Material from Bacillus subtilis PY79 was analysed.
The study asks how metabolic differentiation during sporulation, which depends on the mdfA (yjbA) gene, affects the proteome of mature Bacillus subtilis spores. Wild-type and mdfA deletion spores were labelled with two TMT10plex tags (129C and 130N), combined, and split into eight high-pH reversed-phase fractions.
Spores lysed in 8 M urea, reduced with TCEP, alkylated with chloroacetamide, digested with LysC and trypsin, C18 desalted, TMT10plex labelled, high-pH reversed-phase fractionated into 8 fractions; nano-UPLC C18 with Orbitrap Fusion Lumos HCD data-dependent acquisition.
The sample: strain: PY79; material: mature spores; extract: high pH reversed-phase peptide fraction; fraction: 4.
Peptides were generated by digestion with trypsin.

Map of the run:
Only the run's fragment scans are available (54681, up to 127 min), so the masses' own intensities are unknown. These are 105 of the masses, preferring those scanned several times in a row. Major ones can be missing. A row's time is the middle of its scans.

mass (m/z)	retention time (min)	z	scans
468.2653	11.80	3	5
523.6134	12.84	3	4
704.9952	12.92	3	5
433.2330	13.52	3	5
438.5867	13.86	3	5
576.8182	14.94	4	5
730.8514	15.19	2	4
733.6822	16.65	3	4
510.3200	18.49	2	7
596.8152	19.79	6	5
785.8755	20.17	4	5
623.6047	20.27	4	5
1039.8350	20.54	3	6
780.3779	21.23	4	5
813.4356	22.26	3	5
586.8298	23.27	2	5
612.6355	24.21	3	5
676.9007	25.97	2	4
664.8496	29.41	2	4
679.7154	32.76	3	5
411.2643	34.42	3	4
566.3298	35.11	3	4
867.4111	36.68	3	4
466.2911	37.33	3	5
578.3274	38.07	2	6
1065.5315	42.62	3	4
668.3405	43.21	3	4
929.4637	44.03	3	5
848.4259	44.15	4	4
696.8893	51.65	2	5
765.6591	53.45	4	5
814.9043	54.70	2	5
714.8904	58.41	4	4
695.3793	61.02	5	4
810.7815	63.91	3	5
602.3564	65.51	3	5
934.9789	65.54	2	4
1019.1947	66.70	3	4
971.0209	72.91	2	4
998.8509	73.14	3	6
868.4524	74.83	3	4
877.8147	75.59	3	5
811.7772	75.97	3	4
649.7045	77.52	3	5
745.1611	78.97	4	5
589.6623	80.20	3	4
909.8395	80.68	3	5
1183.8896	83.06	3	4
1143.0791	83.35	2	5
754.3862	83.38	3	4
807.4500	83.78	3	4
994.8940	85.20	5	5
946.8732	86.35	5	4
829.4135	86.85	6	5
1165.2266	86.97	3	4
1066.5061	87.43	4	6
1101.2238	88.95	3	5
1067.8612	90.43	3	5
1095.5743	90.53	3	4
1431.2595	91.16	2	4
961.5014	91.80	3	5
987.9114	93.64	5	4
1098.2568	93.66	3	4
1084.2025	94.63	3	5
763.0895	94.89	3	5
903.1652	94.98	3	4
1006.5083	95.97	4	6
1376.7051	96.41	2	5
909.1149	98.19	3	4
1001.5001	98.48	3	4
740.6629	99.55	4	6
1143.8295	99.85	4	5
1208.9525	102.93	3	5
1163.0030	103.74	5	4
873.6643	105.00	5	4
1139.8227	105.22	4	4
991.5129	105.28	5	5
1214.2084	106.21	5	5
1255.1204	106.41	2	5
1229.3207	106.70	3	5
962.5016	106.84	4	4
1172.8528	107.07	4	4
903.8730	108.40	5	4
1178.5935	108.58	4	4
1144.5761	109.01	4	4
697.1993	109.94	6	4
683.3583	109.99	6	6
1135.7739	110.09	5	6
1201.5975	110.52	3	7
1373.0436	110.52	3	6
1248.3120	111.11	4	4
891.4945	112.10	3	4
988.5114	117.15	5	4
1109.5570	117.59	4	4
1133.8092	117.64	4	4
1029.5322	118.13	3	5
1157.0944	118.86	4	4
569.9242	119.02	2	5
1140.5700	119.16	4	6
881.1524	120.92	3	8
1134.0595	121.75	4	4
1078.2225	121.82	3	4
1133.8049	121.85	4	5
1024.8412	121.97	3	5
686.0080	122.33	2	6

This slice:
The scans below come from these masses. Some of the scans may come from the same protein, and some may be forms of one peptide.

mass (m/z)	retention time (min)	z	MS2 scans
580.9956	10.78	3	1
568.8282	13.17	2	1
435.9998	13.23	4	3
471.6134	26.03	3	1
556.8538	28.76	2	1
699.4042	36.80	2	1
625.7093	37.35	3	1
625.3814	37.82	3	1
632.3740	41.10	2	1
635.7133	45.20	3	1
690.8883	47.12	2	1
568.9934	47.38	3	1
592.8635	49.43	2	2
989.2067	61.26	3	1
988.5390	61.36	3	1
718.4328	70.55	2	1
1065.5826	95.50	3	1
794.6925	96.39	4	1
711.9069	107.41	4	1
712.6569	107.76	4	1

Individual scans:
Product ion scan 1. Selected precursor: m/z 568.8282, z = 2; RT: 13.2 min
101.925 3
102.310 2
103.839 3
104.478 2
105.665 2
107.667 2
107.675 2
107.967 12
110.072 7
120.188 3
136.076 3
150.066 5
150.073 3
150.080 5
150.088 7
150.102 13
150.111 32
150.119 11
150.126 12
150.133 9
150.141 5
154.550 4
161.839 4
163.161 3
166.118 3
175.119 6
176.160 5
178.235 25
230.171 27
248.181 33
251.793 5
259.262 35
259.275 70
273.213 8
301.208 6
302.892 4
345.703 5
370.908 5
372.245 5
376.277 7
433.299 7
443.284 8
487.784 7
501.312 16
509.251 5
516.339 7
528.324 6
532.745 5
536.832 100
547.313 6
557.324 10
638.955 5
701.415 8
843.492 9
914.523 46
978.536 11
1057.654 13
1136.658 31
ID: [+229.1629]-AAANM[+15.9949]GK[+229.1629]
Reliability: 90%
Protein: Ribulokinase (araB, P94524)
Peaks accounted for:
- 230.171: tag ion
- 273.213: a1
- 301.208: b1
- 372.245: b2
- 376.277: y1
- 433.299: y2
- 443.284: b3
- 516.339: y3-CH4SO
- 536.832: precursor-CH4SO++
- 557.324: b4
- 701.415: y5-CH4SO
- 1136.658: precursor

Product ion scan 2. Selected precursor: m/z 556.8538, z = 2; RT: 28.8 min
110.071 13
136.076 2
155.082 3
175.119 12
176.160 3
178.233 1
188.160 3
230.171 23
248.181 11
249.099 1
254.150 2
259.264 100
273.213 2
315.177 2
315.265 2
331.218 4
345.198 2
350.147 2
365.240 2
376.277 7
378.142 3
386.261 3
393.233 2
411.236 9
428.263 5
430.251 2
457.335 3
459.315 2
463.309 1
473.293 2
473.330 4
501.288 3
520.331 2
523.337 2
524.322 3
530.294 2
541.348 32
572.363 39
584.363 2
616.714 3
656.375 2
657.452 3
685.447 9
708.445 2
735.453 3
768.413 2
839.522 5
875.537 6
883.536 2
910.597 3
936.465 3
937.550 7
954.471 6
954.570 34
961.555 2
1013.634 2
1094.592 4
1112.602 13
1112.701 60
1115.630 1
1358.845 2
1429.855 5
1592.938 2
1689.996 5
ID: VK[+229.1629]DLPGVR
Reliability: 99%
Protein: Small ribosomal subunit protein uS12 (rpsL, P21472)
Peaks accounted for:
- 175.119: y1
- 230.171: tag ion
- 254.150: internal PGV
- 411.236: y4-NH3
- 428.263: y4
- 457.335: b2
- 524.322: y5-NH3
- 541.348: y5
- 572.363: b3
- 656.375: y6
- 657.452: a4
- 685.447: b4
- 839.522: b6
- 1013.634: y7
- 1112.701: precursor

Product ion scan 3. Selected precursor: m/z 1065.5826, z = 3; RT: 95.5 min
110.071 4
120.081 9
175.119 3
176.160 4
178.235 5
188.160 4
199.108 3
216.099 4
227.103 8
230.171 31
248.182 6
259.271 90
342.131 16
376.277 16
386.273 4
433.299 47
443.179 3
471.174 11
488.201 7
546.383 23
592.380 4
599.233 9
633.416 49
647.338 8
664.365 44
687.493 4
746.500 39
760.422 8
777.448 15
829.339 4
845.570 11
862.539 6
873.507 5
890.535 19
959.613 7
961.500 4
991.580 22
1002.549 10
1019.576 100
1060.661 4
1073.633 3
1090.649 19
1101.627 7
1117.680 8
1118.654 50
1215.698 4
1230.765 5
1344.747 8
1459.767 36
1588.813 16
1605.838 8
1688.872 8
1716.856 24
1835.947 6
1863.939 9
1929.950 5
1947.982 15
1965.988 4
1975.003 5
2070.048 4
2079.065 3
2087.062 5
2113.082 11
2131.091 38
ID: [+229.1629]-RYDLIEVPEDEQFTLGTNVLSIGK[+229.1629]
Reliability: 99%
Protein: Uncharacterized protein YkgA (ykgA, O34497)
Peaks accounted for:
- 120.081: immonium F
- 199.108: internal PE-CO
- 216.099: internal TN
- 227.103: internal PE
- 230.171: tag ion
- 342.131: internal PED
- 376.277: y1
- 386.273: b1
- 433.299: y2
- 471.174: internal PEDE
- 546.383: y3
- 599.233: internal PEDEQ
- 633.416: y4
- 647.338: b3-NH3
- 664.365: b3
- 746.500: y5
- 760.422: b4-NH3
- 777.448: b4
- 845.570: y6
- 862.539: a5
- 873.507: b5-NH3
- 890.535: b5
- 959.613: y7
- 991.580: a6
- 1002.549: b6-NH3
- 1019.576: b6
- 1060.661: y8
- 1090.649: a7
- 1101.627: b7-NH3
- 1117.680: y9
- 1118.654: b7
- 1215.698: b8
- 1230.765: y10
- 1344.747: b9
- 1459.767: b10
- 1588.813: b11
- 1688.872: a12
- 1716.856: b12
- 1835.947: a13
- 1863.939: b13

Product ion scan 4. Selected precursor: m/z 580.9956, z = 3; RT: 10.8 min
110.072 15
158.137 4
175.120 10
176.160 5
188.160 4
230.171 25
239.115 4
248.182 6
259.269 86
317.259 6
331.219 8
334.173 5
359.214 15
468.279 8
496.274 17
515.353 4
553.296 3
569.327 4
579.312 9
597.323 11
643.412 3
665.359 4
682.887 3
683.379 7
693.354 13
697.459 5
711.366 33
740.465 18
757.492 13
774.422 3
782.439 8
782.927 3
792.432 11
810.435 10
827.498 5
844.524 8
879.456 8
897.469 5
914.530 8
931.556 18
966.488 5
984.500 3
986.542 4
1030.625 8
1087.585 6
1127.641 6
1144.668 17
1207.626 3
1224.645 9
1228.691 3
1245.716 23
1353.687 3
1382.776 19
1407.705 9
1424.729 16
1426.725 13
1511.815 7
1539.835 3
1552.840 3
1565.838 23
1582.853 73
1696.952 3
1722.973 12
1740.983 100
ID: [+229.1629]-EHTNVSSPQK[+229.1629]R
Reliability: 99%
Protein: Small ribosomal subunit protein uS12 (rpsL, P21472)
Peaks accounted for:
- 110.072: immonium H
- 175.120: y1
- 230.171: tag ion
- 239.115: internal HT
- 331.219: a1
- 359.214: b1
- 468.279: a2
- 496.274: b2
- 515.353: y2-NH3
- 569.327: a3
- 579.312: b3-H2O
- 597.323: b3
- 643.412: y3-NH3
- 682.887: y10-H2O++
- 683.379: y10-NH3++
- 693.354: b4-H2O
- 711.366: b4
- 740.465: y4-NH3
- 757.492: y4
- 782.439: a5
- 810.435: b5
- 827.498: y5-NH3
- 844.524: y5
- 879.456: b6-H2O
- 897.469: b6
- 914.530: y6-NH3
- 931.556: y6
- 966.488: b7-H2O
- 984.500: b7
- 1030.625: y7
- 1127.641: y8-NH3
- 1144.668: y8
- 1228.691: y9-NH3
- 1245.716: y9
- 1382.776: y10
- 1740.983: precursor

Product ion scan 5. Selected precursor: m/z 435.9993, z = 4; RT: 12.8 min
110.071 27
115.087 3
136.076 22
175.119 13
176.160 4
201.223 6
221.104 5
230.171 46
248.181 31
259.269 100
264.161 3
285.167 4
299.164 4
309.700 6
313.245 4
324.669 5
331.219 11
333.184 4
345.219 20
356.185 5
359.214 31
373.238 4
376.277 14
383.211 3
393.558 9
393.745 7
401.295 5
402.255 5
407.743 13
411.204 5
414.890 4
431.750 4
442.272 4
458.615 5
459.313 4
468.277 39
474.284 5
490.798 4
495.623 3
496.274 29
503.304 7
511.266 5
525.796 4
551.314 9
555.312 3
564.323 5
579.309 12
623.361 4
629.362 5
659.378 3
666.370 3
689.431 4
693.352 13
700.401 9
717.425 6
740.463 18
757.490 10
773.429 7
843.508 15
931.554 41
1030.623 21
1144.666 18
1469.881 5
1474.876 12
Same neutral mass as scan 4, at another charge, but 2 min later. Shared peaks include that scan's b1, b2, y1, y4, y6, y7 and y8.
ID: [+229.1629]-EHTNVSSPQK[+229.1629]R
Reliability: 99%
Protein: Small ribosomal subunit protein uS12 (rpsL, P21472)
Peaks accounted for:
- 110.071: immonium H
- 175.119: y1
- 230.171: tag ion
- 299.164: b3++
- 331.219: a1
- 356.185: b4++
- 359.214: b1
- 468.277: a2
- 496.274: b2
- 564.323: y8-NH3++
- 579.309: b3-H2O
- 623.361: y9++
- 693.352: b4-H2O
- 740.463: y4-NH3
- 757.490: y4
- 931.554: y6
- 1030.623: y7
- 1144.666: y8

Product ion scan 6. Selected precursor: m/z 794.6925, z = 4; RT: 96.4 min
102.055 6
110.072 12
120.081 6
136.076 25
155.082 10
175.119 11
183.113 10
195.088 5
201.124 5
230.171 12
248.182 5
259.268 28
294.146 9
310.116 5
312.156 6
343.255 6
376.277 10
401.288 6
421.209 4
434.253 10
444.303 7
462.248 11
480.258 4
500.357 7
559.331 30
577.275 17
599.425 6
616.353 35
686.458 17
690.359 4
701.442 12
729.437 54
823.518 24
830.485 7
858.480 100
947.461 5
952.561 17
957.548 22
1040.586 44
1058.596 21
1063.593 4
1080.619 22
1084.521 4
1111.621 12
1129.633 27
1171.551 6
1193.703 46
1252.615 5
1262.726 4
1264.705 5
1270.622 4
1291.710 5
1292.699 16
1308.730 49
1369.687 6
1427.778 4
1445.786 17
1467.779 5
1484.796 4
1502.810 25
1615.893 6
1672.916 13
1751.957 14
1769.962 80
ID: [+229.1629]-LTN[+0.9840]GIEVTAYIPGIGHNLQEHSVVLIR as its M+2 isotope
Reliability: 90%
Protein: Small ribosomal subunit protein uS12 (rpsL, P21472)
Peaks accounted for:
- 102.055: immonium E
- 110.072: immonium H
- 136.076: immonium Y
- 155.082: internal PG
- 175.119: y1
- 183.113: internal VT-H2O
- 195.088: internal GH
- 201.124: internal VT
- 230.171: tag ion
- 343.255: b1
- 401.288: y3
- 444.303: b2
- 462.248: internal PGIGH
- 500.357: y4
- 559.331: b3
- 599.425: y5
- 616.353: b4
- 686.458: y6
- 701.442: a5
- 729.437: b5
- 823.518: y7
- 830.485: a6
- 858.480: b6
- 952.561: y8
- 957.548: b7
- 1040.586: b8-H2O
- 1058.596: b8
- 1063.593: y9-NH3
- 1080.619: y9
- 1129.633: b9
- 1193.703: y10
- 1264.705: a10
- 1292.699: b10
- 1427.778: y12-NH3
- 1751.957: y16-NH3

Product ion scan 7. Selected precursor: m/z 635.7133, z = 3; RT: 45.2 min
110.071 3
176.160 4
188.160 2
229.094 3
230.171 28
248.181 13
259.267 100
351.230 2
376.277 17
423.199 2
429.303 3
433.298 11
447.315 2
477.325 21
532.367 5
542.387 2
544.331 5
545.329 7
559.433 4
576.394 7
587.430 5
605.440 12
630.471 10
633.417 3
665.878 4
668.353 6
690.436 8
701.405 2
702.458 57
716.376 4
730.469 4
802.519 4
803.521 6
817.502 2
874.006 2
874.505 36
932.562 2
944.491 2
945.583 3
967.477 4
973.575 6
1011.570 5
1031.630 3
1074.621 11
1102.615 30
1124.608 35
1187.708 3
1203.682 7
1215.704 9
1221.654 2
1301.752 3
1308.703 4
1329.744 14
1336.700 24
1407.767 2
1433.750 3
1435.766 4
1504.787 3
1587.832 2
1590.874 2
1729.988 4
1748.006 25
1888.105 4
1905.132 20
ID: [+229.1629]-EK[+229.1629]ADAELNSLK[+229.1629]
Reliability: 98%
Protein: Phage protein (B4122_1236, A0AAP1E4V3)
Peaks accounted for:
- 230.171: tag ion
- 376.277: y1
- 576.394: y3
- 690.436: y4
- 803.521: y5
- 932.562: y6
- 945.583: a5
- 973.575: b5
- 1074.621: a6
- 1102.615: b6
- 1187.708: a7
- 1215.704: b7
- 1301.752: a8
- 1329.744: b8
- 1905.132: precursor

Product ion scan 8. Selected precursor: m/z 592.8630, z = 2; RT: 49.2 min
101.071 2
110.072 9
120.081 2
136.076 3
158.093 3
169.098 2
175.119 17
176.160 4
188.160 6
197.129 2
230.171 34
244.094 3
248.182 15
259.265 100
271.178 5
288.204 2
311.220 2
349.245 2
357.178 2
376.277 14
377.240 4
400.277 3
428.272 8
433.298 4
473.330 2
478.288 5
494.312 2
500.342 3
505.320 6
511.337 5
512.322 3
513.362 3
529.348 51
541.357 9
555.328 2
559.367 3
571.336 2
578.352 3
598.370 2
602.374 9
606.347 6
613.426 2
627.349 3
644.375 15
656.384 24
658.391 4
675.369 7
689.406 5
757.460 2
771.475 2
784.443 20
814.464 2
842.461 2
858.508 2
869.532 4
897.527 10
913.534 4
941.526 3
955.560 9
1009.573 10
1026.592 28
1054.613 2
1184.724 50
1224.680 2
ID: [+229.1629]-PTIN[+0.9840]QLIR
Reliability: 99%
Protein: Small ribosomal subunit protein uS12 (rpsL, P21472)
Peaks accounted for:
- 101.071: immonium Q
- 158.093: y1-NH3
- 175.119: y1
- 230.171: tag ion
- 271.178: y2-NH3
- 288.204: y2
- 357.178: internal IN[+0.9840]Q
- 400.277: a2
- 428.272: b2
- 511.337: y4-H2O
- 512.322: y4-NH3
- 513.362: a3
- 529.348: y4
- 541.357: b3
- 627.349: y5-NH3
- 644.375: y5
- 656.384: b4
- 757.460: y6
- 784.443: b5
- 858.508: y7
- 869.532: a6
- 897.527: b6
- 1184.724: precursor

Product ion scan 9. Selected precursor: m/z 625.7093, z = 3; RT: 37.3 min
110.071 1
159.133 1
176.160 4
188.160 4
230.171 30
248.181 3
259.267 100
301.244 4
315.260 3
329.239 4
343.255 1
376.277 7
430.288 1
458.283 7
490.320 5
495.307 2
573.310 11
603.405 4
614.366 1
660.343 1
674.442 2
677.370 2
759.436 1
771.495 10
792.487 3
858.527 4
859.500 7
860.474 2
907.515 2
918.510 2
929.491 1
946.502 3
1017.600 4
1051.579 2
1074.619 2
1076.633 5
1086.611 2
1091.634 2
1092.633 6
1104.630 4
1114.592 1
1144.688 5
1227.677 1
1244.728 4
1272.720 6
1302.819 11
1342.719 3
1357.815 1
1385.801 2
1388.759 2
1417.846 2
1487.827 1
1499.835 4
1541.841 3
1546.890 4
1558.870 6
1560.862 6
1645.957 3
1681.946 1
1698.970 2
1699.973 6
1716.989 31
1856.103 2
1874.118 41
ID: [+229.1629]-VEN[+0.9840]SK[+229.1629]SPALNK[+229.1629]
Reliability: 99%
Protein: Small ribosomal subunit protein uS12 (rpsL, P21472)
Peaks accounted for:
- 230.171: tag ion
- 301.244: a1
- 329.239: b1
- 376.277: y1
- 430.288: a2
- 458.283: b2
- 490.320: y2
- 573.310: b3
- 603.405: y3
- 660.343: b4
- 674.442: y4
- 771.495: y5
- 858.527: y6
- 1017.600: b5
- 1076.633: a6
- 1104.630: b6
- 1244.728: a8
- 1272.720: b8
- 1302.819: y8
- 1357.815: a9
- 1385.801: b9
- 1417.846: y9
- 1546.890: y10

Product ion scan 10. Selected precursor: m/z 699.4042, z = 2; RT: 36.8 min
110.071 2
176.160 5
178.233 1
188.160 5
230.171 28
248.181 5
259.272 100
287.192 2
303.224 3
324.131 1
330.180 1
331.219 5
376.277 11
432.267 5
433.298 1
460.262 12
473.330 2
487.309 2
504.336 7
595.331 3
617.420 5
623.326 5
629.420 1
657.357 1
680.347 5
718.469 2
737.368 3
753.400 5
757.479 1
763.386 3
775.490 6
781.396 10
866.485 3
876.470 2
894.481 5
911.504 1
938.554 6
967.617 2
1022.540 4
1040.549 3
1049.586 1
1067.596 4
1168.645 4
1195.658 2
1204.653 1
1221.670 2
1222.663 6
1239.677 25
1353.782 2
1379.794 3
ID: [+229.1629]-TEYGTLQK[+229.1629]
Reliability: 99%
Protein: Uncharacterized protein YkgA (ykgA, O34497)
Peaks accounted for:
- 230.171: tag ion
- 303.224: a1
- 331.219: b1
- 376.277: y1
- 432.267: a2
- 460.262: b2
- 487.309: y2-NH3
- 504.336: y2
- 595.331: a3
- 617.420: y3
- 623.326: b3
- 680.347: b4
- 718.469: y4
- 753.400: a5
- 757.479: y5-H2O
- 763.386: b5-H2O
- 775.490: y5
- 781.396: b5
- 866.485: a6
- 876.470: b6-H2O
- 894.481: b6
- 938.554: y6
- 1022.540: b7
- 1049.586: y7-H2O
- 1067.596: y7

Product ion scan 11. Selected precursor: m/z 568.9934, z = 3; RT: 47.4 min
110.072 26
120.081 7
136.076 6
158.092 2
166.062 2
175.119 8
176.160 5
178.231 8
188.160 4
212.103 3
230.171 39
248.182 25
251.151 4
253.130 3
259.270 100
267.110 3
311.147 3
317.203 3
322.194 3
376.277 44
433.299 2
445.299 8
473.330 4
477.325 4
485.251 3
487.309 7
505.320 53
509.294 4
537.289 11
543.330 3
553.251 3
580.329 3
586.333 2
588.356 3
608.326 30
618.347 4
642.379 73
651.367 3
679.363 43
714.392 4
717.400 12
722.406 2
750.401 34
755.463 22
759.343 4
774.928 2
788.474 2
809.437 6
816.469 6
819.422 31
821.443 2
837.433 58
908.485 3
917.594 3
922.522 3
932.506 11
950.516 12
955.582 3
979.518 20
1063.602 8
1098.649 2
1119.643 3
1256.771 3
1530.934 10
ID: [+229.1629]-SGYAAASILHEK[+229.1629]
Reliability: 99%
Protein: UDP-N-acetylmuramoylalanine--D-glutamate ligase (murD, Q03522)
Peaks accounted for:
- 110.072: immonium H
- 136.076: immonium Y
- 230.171: tag ion
- 251.151: internal LH
- 267.110: internal HE
- 317.203: b1
- 376.277: y1
- 487.309: y2-H2O
- 505.320: y2
- 509.294: a3
- 537.289: b3
- 580.329: a4
- 608.326: b4
- 642.379: y3
- 651.367: a5
- 679.363: b5
- 722.406: a6
- 750.401: b6
- 755.463: y4
- 809.437: a7
- 819.422: b7-H2O
- 837.433: b7
- 922.522: a8
- 932.506: b8-H2O
- 950.516: b8
- 955.582: y6
- 1063.602: b9

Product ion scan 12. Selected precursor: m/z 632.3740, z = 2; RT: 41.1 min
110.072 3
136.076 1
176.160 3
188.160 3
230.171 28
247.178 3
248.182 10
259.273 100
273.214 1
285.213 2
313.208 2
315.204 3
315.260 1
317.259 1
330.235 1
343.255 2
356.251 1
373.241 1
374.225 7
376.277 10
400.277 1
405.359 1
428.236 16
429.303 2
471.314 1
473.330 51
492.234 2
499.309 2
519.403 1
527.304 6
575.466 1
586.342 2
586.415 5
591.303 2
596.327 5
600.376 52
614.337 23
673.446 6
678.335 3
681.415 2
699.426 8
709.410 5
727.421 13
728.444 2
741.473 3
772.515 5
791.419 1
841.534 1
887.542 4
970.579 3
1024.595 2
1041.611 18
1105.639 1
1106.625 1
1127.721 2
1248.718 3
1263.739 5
ID: [+229.1629]-M[+15.9949]DVSIPK[+229.1629]
Reliability: 99%
Protein: Uncharacterized protein YkgA (ykgA, O34497)
Peaks accounted for:
- 230.171: tag ion
- 376.277: y1
- 428.236: b2-CH4SO
- 473.330: y2
- 492.234: b2
- 527.304: b3-CH4SO
- 586.415: y3
- 591.303: b3
- 600.376: precursor-CH4SO++
- 614.337: b4-CH4SO
- 673.446: y4
- 678.335: b4
- 727.421: b5-CH4SO
- 772.515: y5
- 791.419: b5
- 887.542: y6
- 1263.739: precursor

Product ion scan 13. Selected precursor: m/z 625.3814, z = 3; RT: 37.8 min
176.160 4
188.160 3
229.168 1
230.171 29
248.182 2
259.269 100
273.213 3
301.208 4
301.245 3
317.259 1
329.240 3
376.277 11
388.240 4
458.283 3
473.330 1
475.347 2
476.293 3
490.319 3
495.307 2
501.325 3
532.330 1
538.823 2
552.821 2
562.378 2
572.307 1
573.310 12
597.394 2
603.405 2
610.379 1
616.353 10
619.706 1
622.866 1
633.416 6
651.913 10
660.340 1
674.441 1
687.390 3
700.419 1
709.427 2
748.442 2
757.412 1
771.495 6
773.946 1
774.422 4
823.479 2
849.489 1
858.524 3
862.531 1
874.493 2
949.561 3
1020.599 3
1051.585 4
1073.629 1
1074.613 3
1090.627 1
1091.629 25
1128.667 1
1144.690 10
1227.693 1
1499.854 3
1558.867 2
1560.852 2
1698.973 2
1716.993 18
Compared with scan 9, this peptide measures about 0.98 Da lighter. The peaks in common include that scan's b1, b2, y1, y2, y3, y4, y5 and y6.
ID: [+229.1629]-VENSK[+229.1629]SPALNK[+229.1629]
Reliability: 90%
Protein: Small ribosomal subunit protein uS12 (rpsL, P21472)
Peaks accounted for:
- 230.171: tag ion
- 301.245: a1
- 329.240: b1
- 376.277: y1
- 458.283: b2
- 490.319: y2
- 603.405: y3
- 619.706: precursor-NH3+++
- 651.913: y8++
- 674.441: y4
- 700.419: y9-NH3++
- 771.495: y5
- 858.524: y6

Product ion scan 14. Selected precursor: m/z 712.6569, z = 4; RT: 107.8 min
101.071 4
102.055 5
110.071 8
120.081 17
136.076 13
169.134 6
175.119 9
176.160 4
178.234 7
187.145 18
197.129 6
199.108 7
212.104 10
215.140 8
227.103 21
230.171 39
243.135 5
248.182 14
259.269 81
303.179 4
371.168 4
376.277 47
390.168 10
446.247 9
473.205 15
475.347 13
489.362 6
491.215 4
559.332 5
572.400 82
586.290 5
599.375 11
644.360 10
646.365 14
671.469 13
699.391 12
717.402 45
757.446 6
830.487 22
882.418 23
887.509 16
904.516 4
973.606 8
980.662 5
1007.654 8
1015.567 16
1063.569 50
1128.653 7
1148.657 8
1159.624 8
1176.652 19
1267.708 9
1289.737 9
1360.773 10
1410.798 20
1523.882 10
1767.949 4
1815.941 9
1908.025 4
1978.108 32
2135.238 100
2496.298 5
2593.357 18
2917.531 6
ID: [+229.1629]-TDISAIGQLEEALPEYTIVPVK[+229.1629] as its M+3 isotope
Reliability: 99%
Protein: Uncharacterized protein YkgA (ykgA, O34497)
Peaks accounted for:
- 101.071: immonium Q
- 102.055: immonium E
- 136.076: immonium Y
- 230.171: tag ion
- 376.277: y1
- 390.168: internal PEY
- 446.247: b2
- 475.347: y2
- 491.215: internal PEYT
- 559.332: b3
- 572.400: y3
- 646.365: b4
- 671.469: y4
- 699.391: b5-H2O
- 717.402: b5
- 830.487: b6
- 887.509: b7
- 1015.567: b8
- 1128.653: b9

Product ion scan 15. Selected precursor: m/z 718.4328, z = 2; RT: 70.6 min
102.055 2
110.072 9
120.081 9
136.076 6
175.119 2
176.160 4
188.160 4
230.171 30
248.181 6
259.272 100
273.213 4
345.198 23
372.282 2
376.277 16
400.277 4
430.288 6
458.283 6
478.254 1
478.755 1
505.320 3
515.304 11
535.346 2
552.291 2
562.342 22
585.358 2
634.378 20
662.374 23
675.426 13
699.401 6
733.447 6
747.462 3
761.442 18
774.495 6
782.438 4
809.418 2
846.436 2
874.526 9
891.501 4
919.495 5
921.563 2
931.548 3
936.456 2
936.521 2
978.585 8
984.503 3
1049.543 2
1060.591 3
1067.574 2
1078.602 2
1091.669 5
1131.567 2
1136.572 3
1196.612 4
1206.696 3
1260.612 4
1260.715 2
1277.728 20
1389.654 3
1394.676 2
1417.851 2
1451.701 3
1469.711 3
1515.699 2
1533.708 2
ID: [+229.1629]-DIGFVIGEK[+229.1629]
Reliability: 99%
Protein: Uncharacterized protein YkgA (ykgA, O34497)
Peaks accounted for:
- 102.055: immonium E
- 120.081: immonium F
- 230.171: tag ion
- 345.198: b1
- 376.277: y1
- 430.288: a2
- 458.283: b2
- 505.320: y2
- 515.304: b3
- 562.342: y3
- 634.378: a4
- 662.374: b4
- 675.426: y4
- 733.447: a5
- 761.442: b5
- 774.495: y5
- 874.526: b6
- 921.563: y6
- 931.548: b7
- 978.585: y7
- 1060.591: b8
- 1091.669: y8

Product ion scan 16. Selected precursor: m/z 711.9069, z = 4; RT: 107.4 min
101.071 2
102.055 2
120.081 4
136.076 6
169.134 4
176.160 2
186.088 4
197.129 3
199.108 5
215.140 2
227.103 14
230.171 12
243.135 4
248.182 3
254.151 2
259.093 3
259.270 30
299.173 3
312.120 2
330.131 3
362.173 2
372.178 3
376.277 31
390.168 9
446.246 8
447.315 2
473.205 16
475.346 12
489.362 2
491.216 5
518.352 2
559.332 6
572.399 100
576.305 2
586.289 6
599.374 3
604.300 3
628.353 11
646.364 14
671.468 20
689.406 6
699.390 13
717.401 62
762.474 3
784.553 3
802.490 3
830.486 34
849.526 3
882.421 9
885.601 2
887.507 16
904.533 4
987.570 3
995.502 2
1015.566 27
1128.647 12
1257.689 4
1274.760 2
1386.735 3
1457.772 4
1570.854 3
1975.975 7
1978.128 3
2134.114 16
ID: [+229.1629]-TDISAIGQLEEALPEYTIVPVK[+229.1629]
Reliability: 99%
Protein: Uncharacterized protein YkgA (ykgA, O34497)
Peaks accounted for:
- 101.071: immonium Q
- 102.055: immonium E
- 136.076: immonium Y
- 169.134: internal VP-CO
- 186.088: internal GQ
- 197.129: internal VP
- 199.108: internal PE-CO
- 215.140: internal TI
- 227.103: internal PE
- 230.171: tag ion
- 243.135: internal LE
- 259.093: internal EE
- 299.173: internal IGQ
- 312.120: internal EEA-H2O
- 330.131: internal EEA
- 372.178: internal LEE
- 376.277: y1
- 390.168: internal PEY
- 446.246: b2
- 475.346: y2
- 491.216: internal PEYT
- 559.332: b3
- 572.399: y3
- 604.300: internal PEYTI
- 628.353: b4-H2O
- 646.364: b4
- 671.468: y4
- 689.406: a5
- 699.390: b5-H2O
- 717.401: b5
- 784.553: y5
- 802.490: a6
- 830.486: b6
- 885.601: y6
- 887.507: b7
- 987.570: a8
- 1015.566: b8
- 1128.647: b9
- 1257.689: b10
- 1274.760: y9
- 1386.735: b11
- 1457.772: b12
- 1570.854: b13

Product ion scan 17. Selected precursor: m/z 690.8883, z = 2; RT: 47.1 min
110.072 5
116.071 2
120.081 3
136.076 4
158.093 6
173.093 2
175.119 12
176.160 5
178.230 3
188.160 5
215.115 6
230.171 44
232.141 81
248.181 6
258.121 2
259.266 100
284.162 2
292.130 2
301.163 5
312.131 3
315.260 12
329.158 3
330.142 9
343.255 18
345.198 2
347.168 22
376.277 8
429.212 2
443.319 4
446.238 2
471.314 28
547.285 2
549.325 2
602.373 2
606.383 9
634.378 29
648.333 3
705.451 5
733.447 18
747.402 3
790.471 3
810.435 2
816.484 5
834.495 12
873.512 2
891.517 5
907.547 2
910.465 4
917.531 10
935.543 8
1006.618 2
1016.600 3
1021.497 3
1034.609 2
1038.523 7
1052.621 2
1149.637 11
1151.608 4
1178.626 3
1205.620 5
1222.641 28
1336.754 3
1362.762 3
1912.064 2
ID: [+229.1629]-LQYVTTVN[+0.9840]GR
Reliability: 99%
Protein: UDP-N-acetylmuramoylalanine--D-glutamate ligase (murD, Q03522)
Peaks accounted for:
- 136.076: immonium Y
- 158.093: y1-NH3
- 175.119: y1
- 215.115: y2-NH3
- 230.171: tag ion
- 232.141: y2
- 292.130: internal QY
- 315.260: a1
- 329.158: y3-H2O
- 330.142: y3-NH3
- 343.255: b1
- 347.168: y3
- 429.212: y4-NH3
- 443.319: a2
- 446.238: y4
- 471.314: b2
- 547.285: y5
- 606.383: a3
- 634.378: b3
- 648.333: y6
- 705.451: a4
- 733.447: b4
- 747.402: y7
- 816.484: b5-H2O
- 834.495: b5
- 907.547: a6
- 910.465: y8
- 917.531: b6-H2O
- 935.543: b6
- 1006.618: a7
- 1016.600: b7-H2O
- 1021.497: y9-NH3
- 1034.609: b7
- 1038.523: y9
- 1149.637: b8

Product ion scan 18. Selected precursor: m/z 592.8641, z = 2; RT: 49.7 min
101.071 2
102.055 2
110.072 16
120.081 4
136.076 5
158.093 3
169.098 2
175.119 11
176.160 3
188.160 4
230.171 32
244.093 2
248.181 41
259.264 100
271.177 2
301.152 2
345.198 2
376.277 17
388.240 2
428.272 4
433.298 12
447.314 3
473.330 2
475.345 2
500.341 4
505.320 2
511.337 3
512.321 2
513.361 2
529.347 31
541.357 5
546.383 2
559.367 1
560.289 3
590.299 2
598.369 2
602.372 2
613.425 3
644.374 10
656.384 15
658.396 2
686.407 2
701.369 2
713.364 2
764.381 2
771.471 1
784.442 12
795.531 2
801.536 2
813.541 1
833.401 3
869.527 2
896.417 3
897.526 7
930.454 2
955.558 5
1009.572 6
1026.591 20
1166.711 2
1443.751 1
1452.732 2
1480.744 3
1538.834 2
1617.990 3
The same precursor as scan 8. Recurring here: scan 8's b2, b3, b4, b5, b6, y1, y4 and y5.
ID: [+229.1629]-PTIN[+0.9840]QLIR
Reliability: 99%
Protein: Small ribosomal subunit protein uS12 (rpsL, P21472)
Peaks accounted for:
- 101.071: immonium Q
- 158.093: y1-NH3
- 175.119: y1
- 230.171: tag ion
- 271.177: y2-NH3
- 428.272: b2
- 511.337: y4-H2O
- 512.321: y4-NH3
- 513.361: a3
- 529.347: y4
- 541.357: b3
- 644.374: y5
- 656.384: b4
- 784.442: b5
- 869.527: a6
- 897.526: b6

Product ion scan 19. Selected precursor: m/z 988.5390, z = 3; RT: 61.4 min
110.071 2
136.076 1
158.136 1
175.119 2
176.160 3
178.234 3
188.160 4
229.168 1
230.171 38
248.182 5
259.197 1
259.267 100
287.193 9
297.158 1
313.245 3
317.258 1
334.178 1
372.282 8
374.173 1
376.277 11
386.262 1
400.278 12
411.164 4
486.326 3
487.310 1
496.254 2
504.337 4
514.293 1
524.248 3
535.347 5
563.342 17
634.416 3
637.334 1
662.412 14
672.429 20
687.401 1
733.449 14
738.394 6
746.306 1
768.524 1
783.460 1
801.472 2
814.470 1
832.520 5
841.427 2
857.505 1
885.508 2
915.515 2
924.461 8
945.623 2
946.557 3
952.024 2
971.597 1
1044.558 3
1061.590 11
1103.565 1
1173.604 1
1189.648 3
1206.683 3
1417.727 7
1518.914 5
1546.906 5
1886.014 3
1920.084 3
ID: [+229.1629]-GIYVAVNDQK[+229.1629]PFEENEPAQK[+229.1629]
Reliability: 99%
Protein: UDP-N-acetylmuramoylalanine--D-glutamate ligase (murD, Q03522)
Peaks accounted for:
- 136.076: immonium Y
- 230.171: tag ion
- 259.197: a1
- 287.193: b1
- 297.158: internal PAQ
- 334.178: internal YVA
- 372.282: a2
- 374.173: internal PFE
- 376.277: y1
- 400.278: b2
- 486.326: y2-H2O
- 487.310: y2-NH3
- 504.337: y2
- 535.347: a3
- 563.342: b3
- 634.416: a4
- 662.412: b4
- 672.429: y4
- 733.449: b5
- 746.306: internal PFEENE
- 783.460: y5-H2O
- 801.472: y5
- 832.520: b6
- 915.515: y6
- 946.557: b7
- 952.024: y12++
- 1044.558: y7
- 1061.590: b8
- 1173.604: y8
- 1189.648: b9
- 1417.727: y10
- 1518.914: a10
- 1546.906: b10
- 1886.014: y12-NH3
- 1920.084: b13

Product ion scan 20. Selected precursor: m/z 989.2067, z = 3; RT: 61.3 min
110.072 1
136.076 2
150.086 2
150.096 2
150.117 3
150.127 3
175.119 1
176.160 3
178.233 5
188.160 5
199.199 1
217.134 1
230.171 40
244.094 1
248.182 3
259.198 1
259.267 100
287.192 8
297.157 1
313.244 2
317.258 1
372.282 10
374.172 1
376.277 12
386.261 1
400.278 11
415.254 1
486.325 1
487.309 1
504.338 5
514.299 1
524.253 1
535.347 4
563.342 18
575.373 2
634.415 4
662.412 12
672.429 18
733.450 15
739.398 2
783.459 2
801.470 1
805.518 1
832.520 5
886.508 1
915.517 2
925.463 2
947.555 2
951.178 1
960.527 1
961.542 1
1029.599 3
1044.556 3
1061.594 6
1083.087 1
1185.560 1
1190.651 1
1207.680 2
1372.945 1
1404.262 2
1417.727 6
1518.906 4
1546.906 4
ID: [+229.1629]-GIYVAVNDQK[+229.1629]PFEENEPAQK[+229.1629] as its M+2 isotope
Reliability: 95%
Protein: UDP-N-acetylmuramoylalanine--D-glutamate ligase (murD, Q03522)
Peaks accounted for:
- 136.076: immonium Y
- 230.171: tag ion
- 244.094: internal DQ
- 259.198: a1
- 287.192: b1
- 297.157: internal PAQ
- 372.282: a2
- 374.172: internal PFE
- 376.277: y1
- 400.278: b2
- 486.325: y2-H2O
- 487.309: y2-NH3
- 504.338: y2
- 535.347: a3
- 563.342: b3
- 575.373: y3
- 634.415: a4
- 662.412: b4
- 672.429: y4
- 733.450: b5
- 783.459: y5-H2O
- 801.470: y5
- 832.520: b6
- 915.517: y6
- 1044.556: y7
- 1061.594: b8
- 1417.727: y10
- 1518.906: a10
- 1546.906: b10

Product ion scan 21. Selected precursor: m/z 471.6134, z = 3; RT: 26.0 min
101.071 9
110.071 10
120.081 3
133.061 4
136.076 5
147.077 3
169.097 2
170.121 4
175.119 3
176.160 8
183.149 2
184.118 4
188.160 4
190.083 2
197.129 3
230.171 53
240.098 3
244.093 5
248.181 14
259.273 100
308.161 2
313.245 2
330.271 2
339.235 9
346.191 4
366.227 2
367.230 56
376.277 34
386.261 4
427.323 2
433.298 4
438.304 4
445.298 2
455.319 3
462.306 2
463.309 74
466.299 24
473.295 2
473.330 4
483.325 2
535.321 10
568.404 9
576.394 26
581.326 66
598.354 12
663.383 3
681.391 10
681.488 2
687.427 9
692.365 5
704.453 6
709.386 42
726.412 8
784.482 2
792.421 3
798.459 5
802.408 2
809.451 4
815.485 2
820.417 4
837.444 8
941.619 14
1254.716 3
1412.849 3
ID: [+229.1629]-HVN[+0.9840]QQLSK[+229.1629]
Reliability: 99%
Protein: Uncharacterized protein YkgA (ykgA, O34497)
Peaks accounted for:
- 101.071: immonium Q
- 110.071: immonium H
- 184.118: b1++
- 230.171: tag ion
- 244.093: internal N[+0.9840]Q
- 339.235: a1
- 346.191: b4-H2O++
- 367.230: b1
- 376.277: y1
- 438.304: a2
- 445.298: y2-H2O
- 463.309: y2
- 466.299: b2
- 576.394: y3
- 581.326: b3
- 681.391: a4
- 687.427: y4-NH3
- 692.365: b4-NH3
- 704.453: y4
- 709.386: b4
- 809.451: a5
- 815.485: y5-NH3
- 820.417: b5-NH3
- 837.444: b5

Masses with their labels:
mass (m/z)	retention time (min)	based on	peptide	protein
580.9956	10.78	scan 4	[+229.1629]-EHTNVSSPQK[+229.1629]R	rpsL
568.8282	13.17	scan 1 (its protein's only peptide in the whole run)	[+229.1629]-AAANM[+15.9949]GK[+229.1629]	araB (rests on one peptide)
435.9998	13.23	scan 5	[+229.1629]-EHTNVSSPQK[+229.1629]R	rpsL
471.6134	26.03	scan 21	[+229.1629]-HVN[+0.9840]QQLSK[+229.1629]	ykgA
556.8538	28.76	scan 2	VK[+229.1629]DLPGVR	rpsL
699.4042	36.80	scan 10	[+229.1629]-TEYGTLQK[+229.1629]	ykgA
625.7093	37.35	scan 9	[+229.1629]-VEN[+0.9840]SK[+229.1629]SPALNK[+229.1629]	rpsL
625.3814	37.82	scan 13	[+229.1629]-VENSK[+229.1629]SPALNK[+229.1629]	rpsL
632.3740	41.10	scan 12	[+229.1629]-M[+15.9949]DVSIPK[+229.1629]	ykgA
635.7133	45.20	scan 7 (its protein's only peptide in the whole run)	[+229.1629]-EK[+229.1629]ADAELNSLK[+229.1629]	Phage protein (A0AAP1E4V3) (rests on one peptide)
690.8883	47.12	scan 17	[+229.1629]-LQYVTTVN[+0.9840]GR	murD
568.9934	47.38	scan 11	[+229.1629]-SGYAAASILHEK[+229.1629]	murD
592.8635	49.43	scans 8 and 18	[+229.1629]-PTIN[+0.9840]QLIR	rpsL
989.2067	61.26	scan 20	[+229.1629]-GIYVAVNDQK[+229.1629]PFEENEPAQK[+229.1629] as its M+2 isotope	murD
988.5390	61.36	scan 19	[+229.1629]-GIYVAVNDQK[+229.1629]PFEENEPAQK[+229.1629]	murD
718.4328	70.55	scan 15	[+229.1629]-DIGFVIGEK[+229.1629]	ykgA
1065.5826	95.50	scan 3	[+229.1629]-RYDLIEVPEDEQFTLGTNVLSIGK[+229.1629]	ykgA
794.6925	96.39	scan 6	[+229.1629]-LTN[+0.9840]GIEVTAYIPGIGHNLQEHSVVLIR as its M+2 isotope	rpsL
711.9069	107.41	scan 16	[+229.1629]-TDISAIGQLEEALPEYTIVPVK[+229.1629]	ykgA
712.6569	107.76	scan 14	[+229.1629]-TDISAIGQLEEALPEYTIVPVK[+229.1629] as its M+3 isotope	ykgA

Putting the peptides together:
- Scans 2, 4, 5, 6, 8, 9, 13 and 18: 5 peptides of Small ribosomal subunit protein uS12 (rpsL, P21472). These scans cover residues 2-9, 16-26, 34-44, 70-96 and 100-107 of its 138 residues.
- Scans 3, 10, 12, 14, 15, 16 and 21: 6 peptides of Uncharacterized protein YkgA (ykgA, O34497). These scans cover residues 1-7, 16-23, 90-98, 155-176, 214-237 and 248-255 of its 286 residues.
- Scans 11, 17, 19 and 20: 3 peptides of UDP-N-acetylmuramoylalanine--D-glutamate ligase (murD, Q03522). These scans cover residues 20-51 and 316-325 of its 451 residues.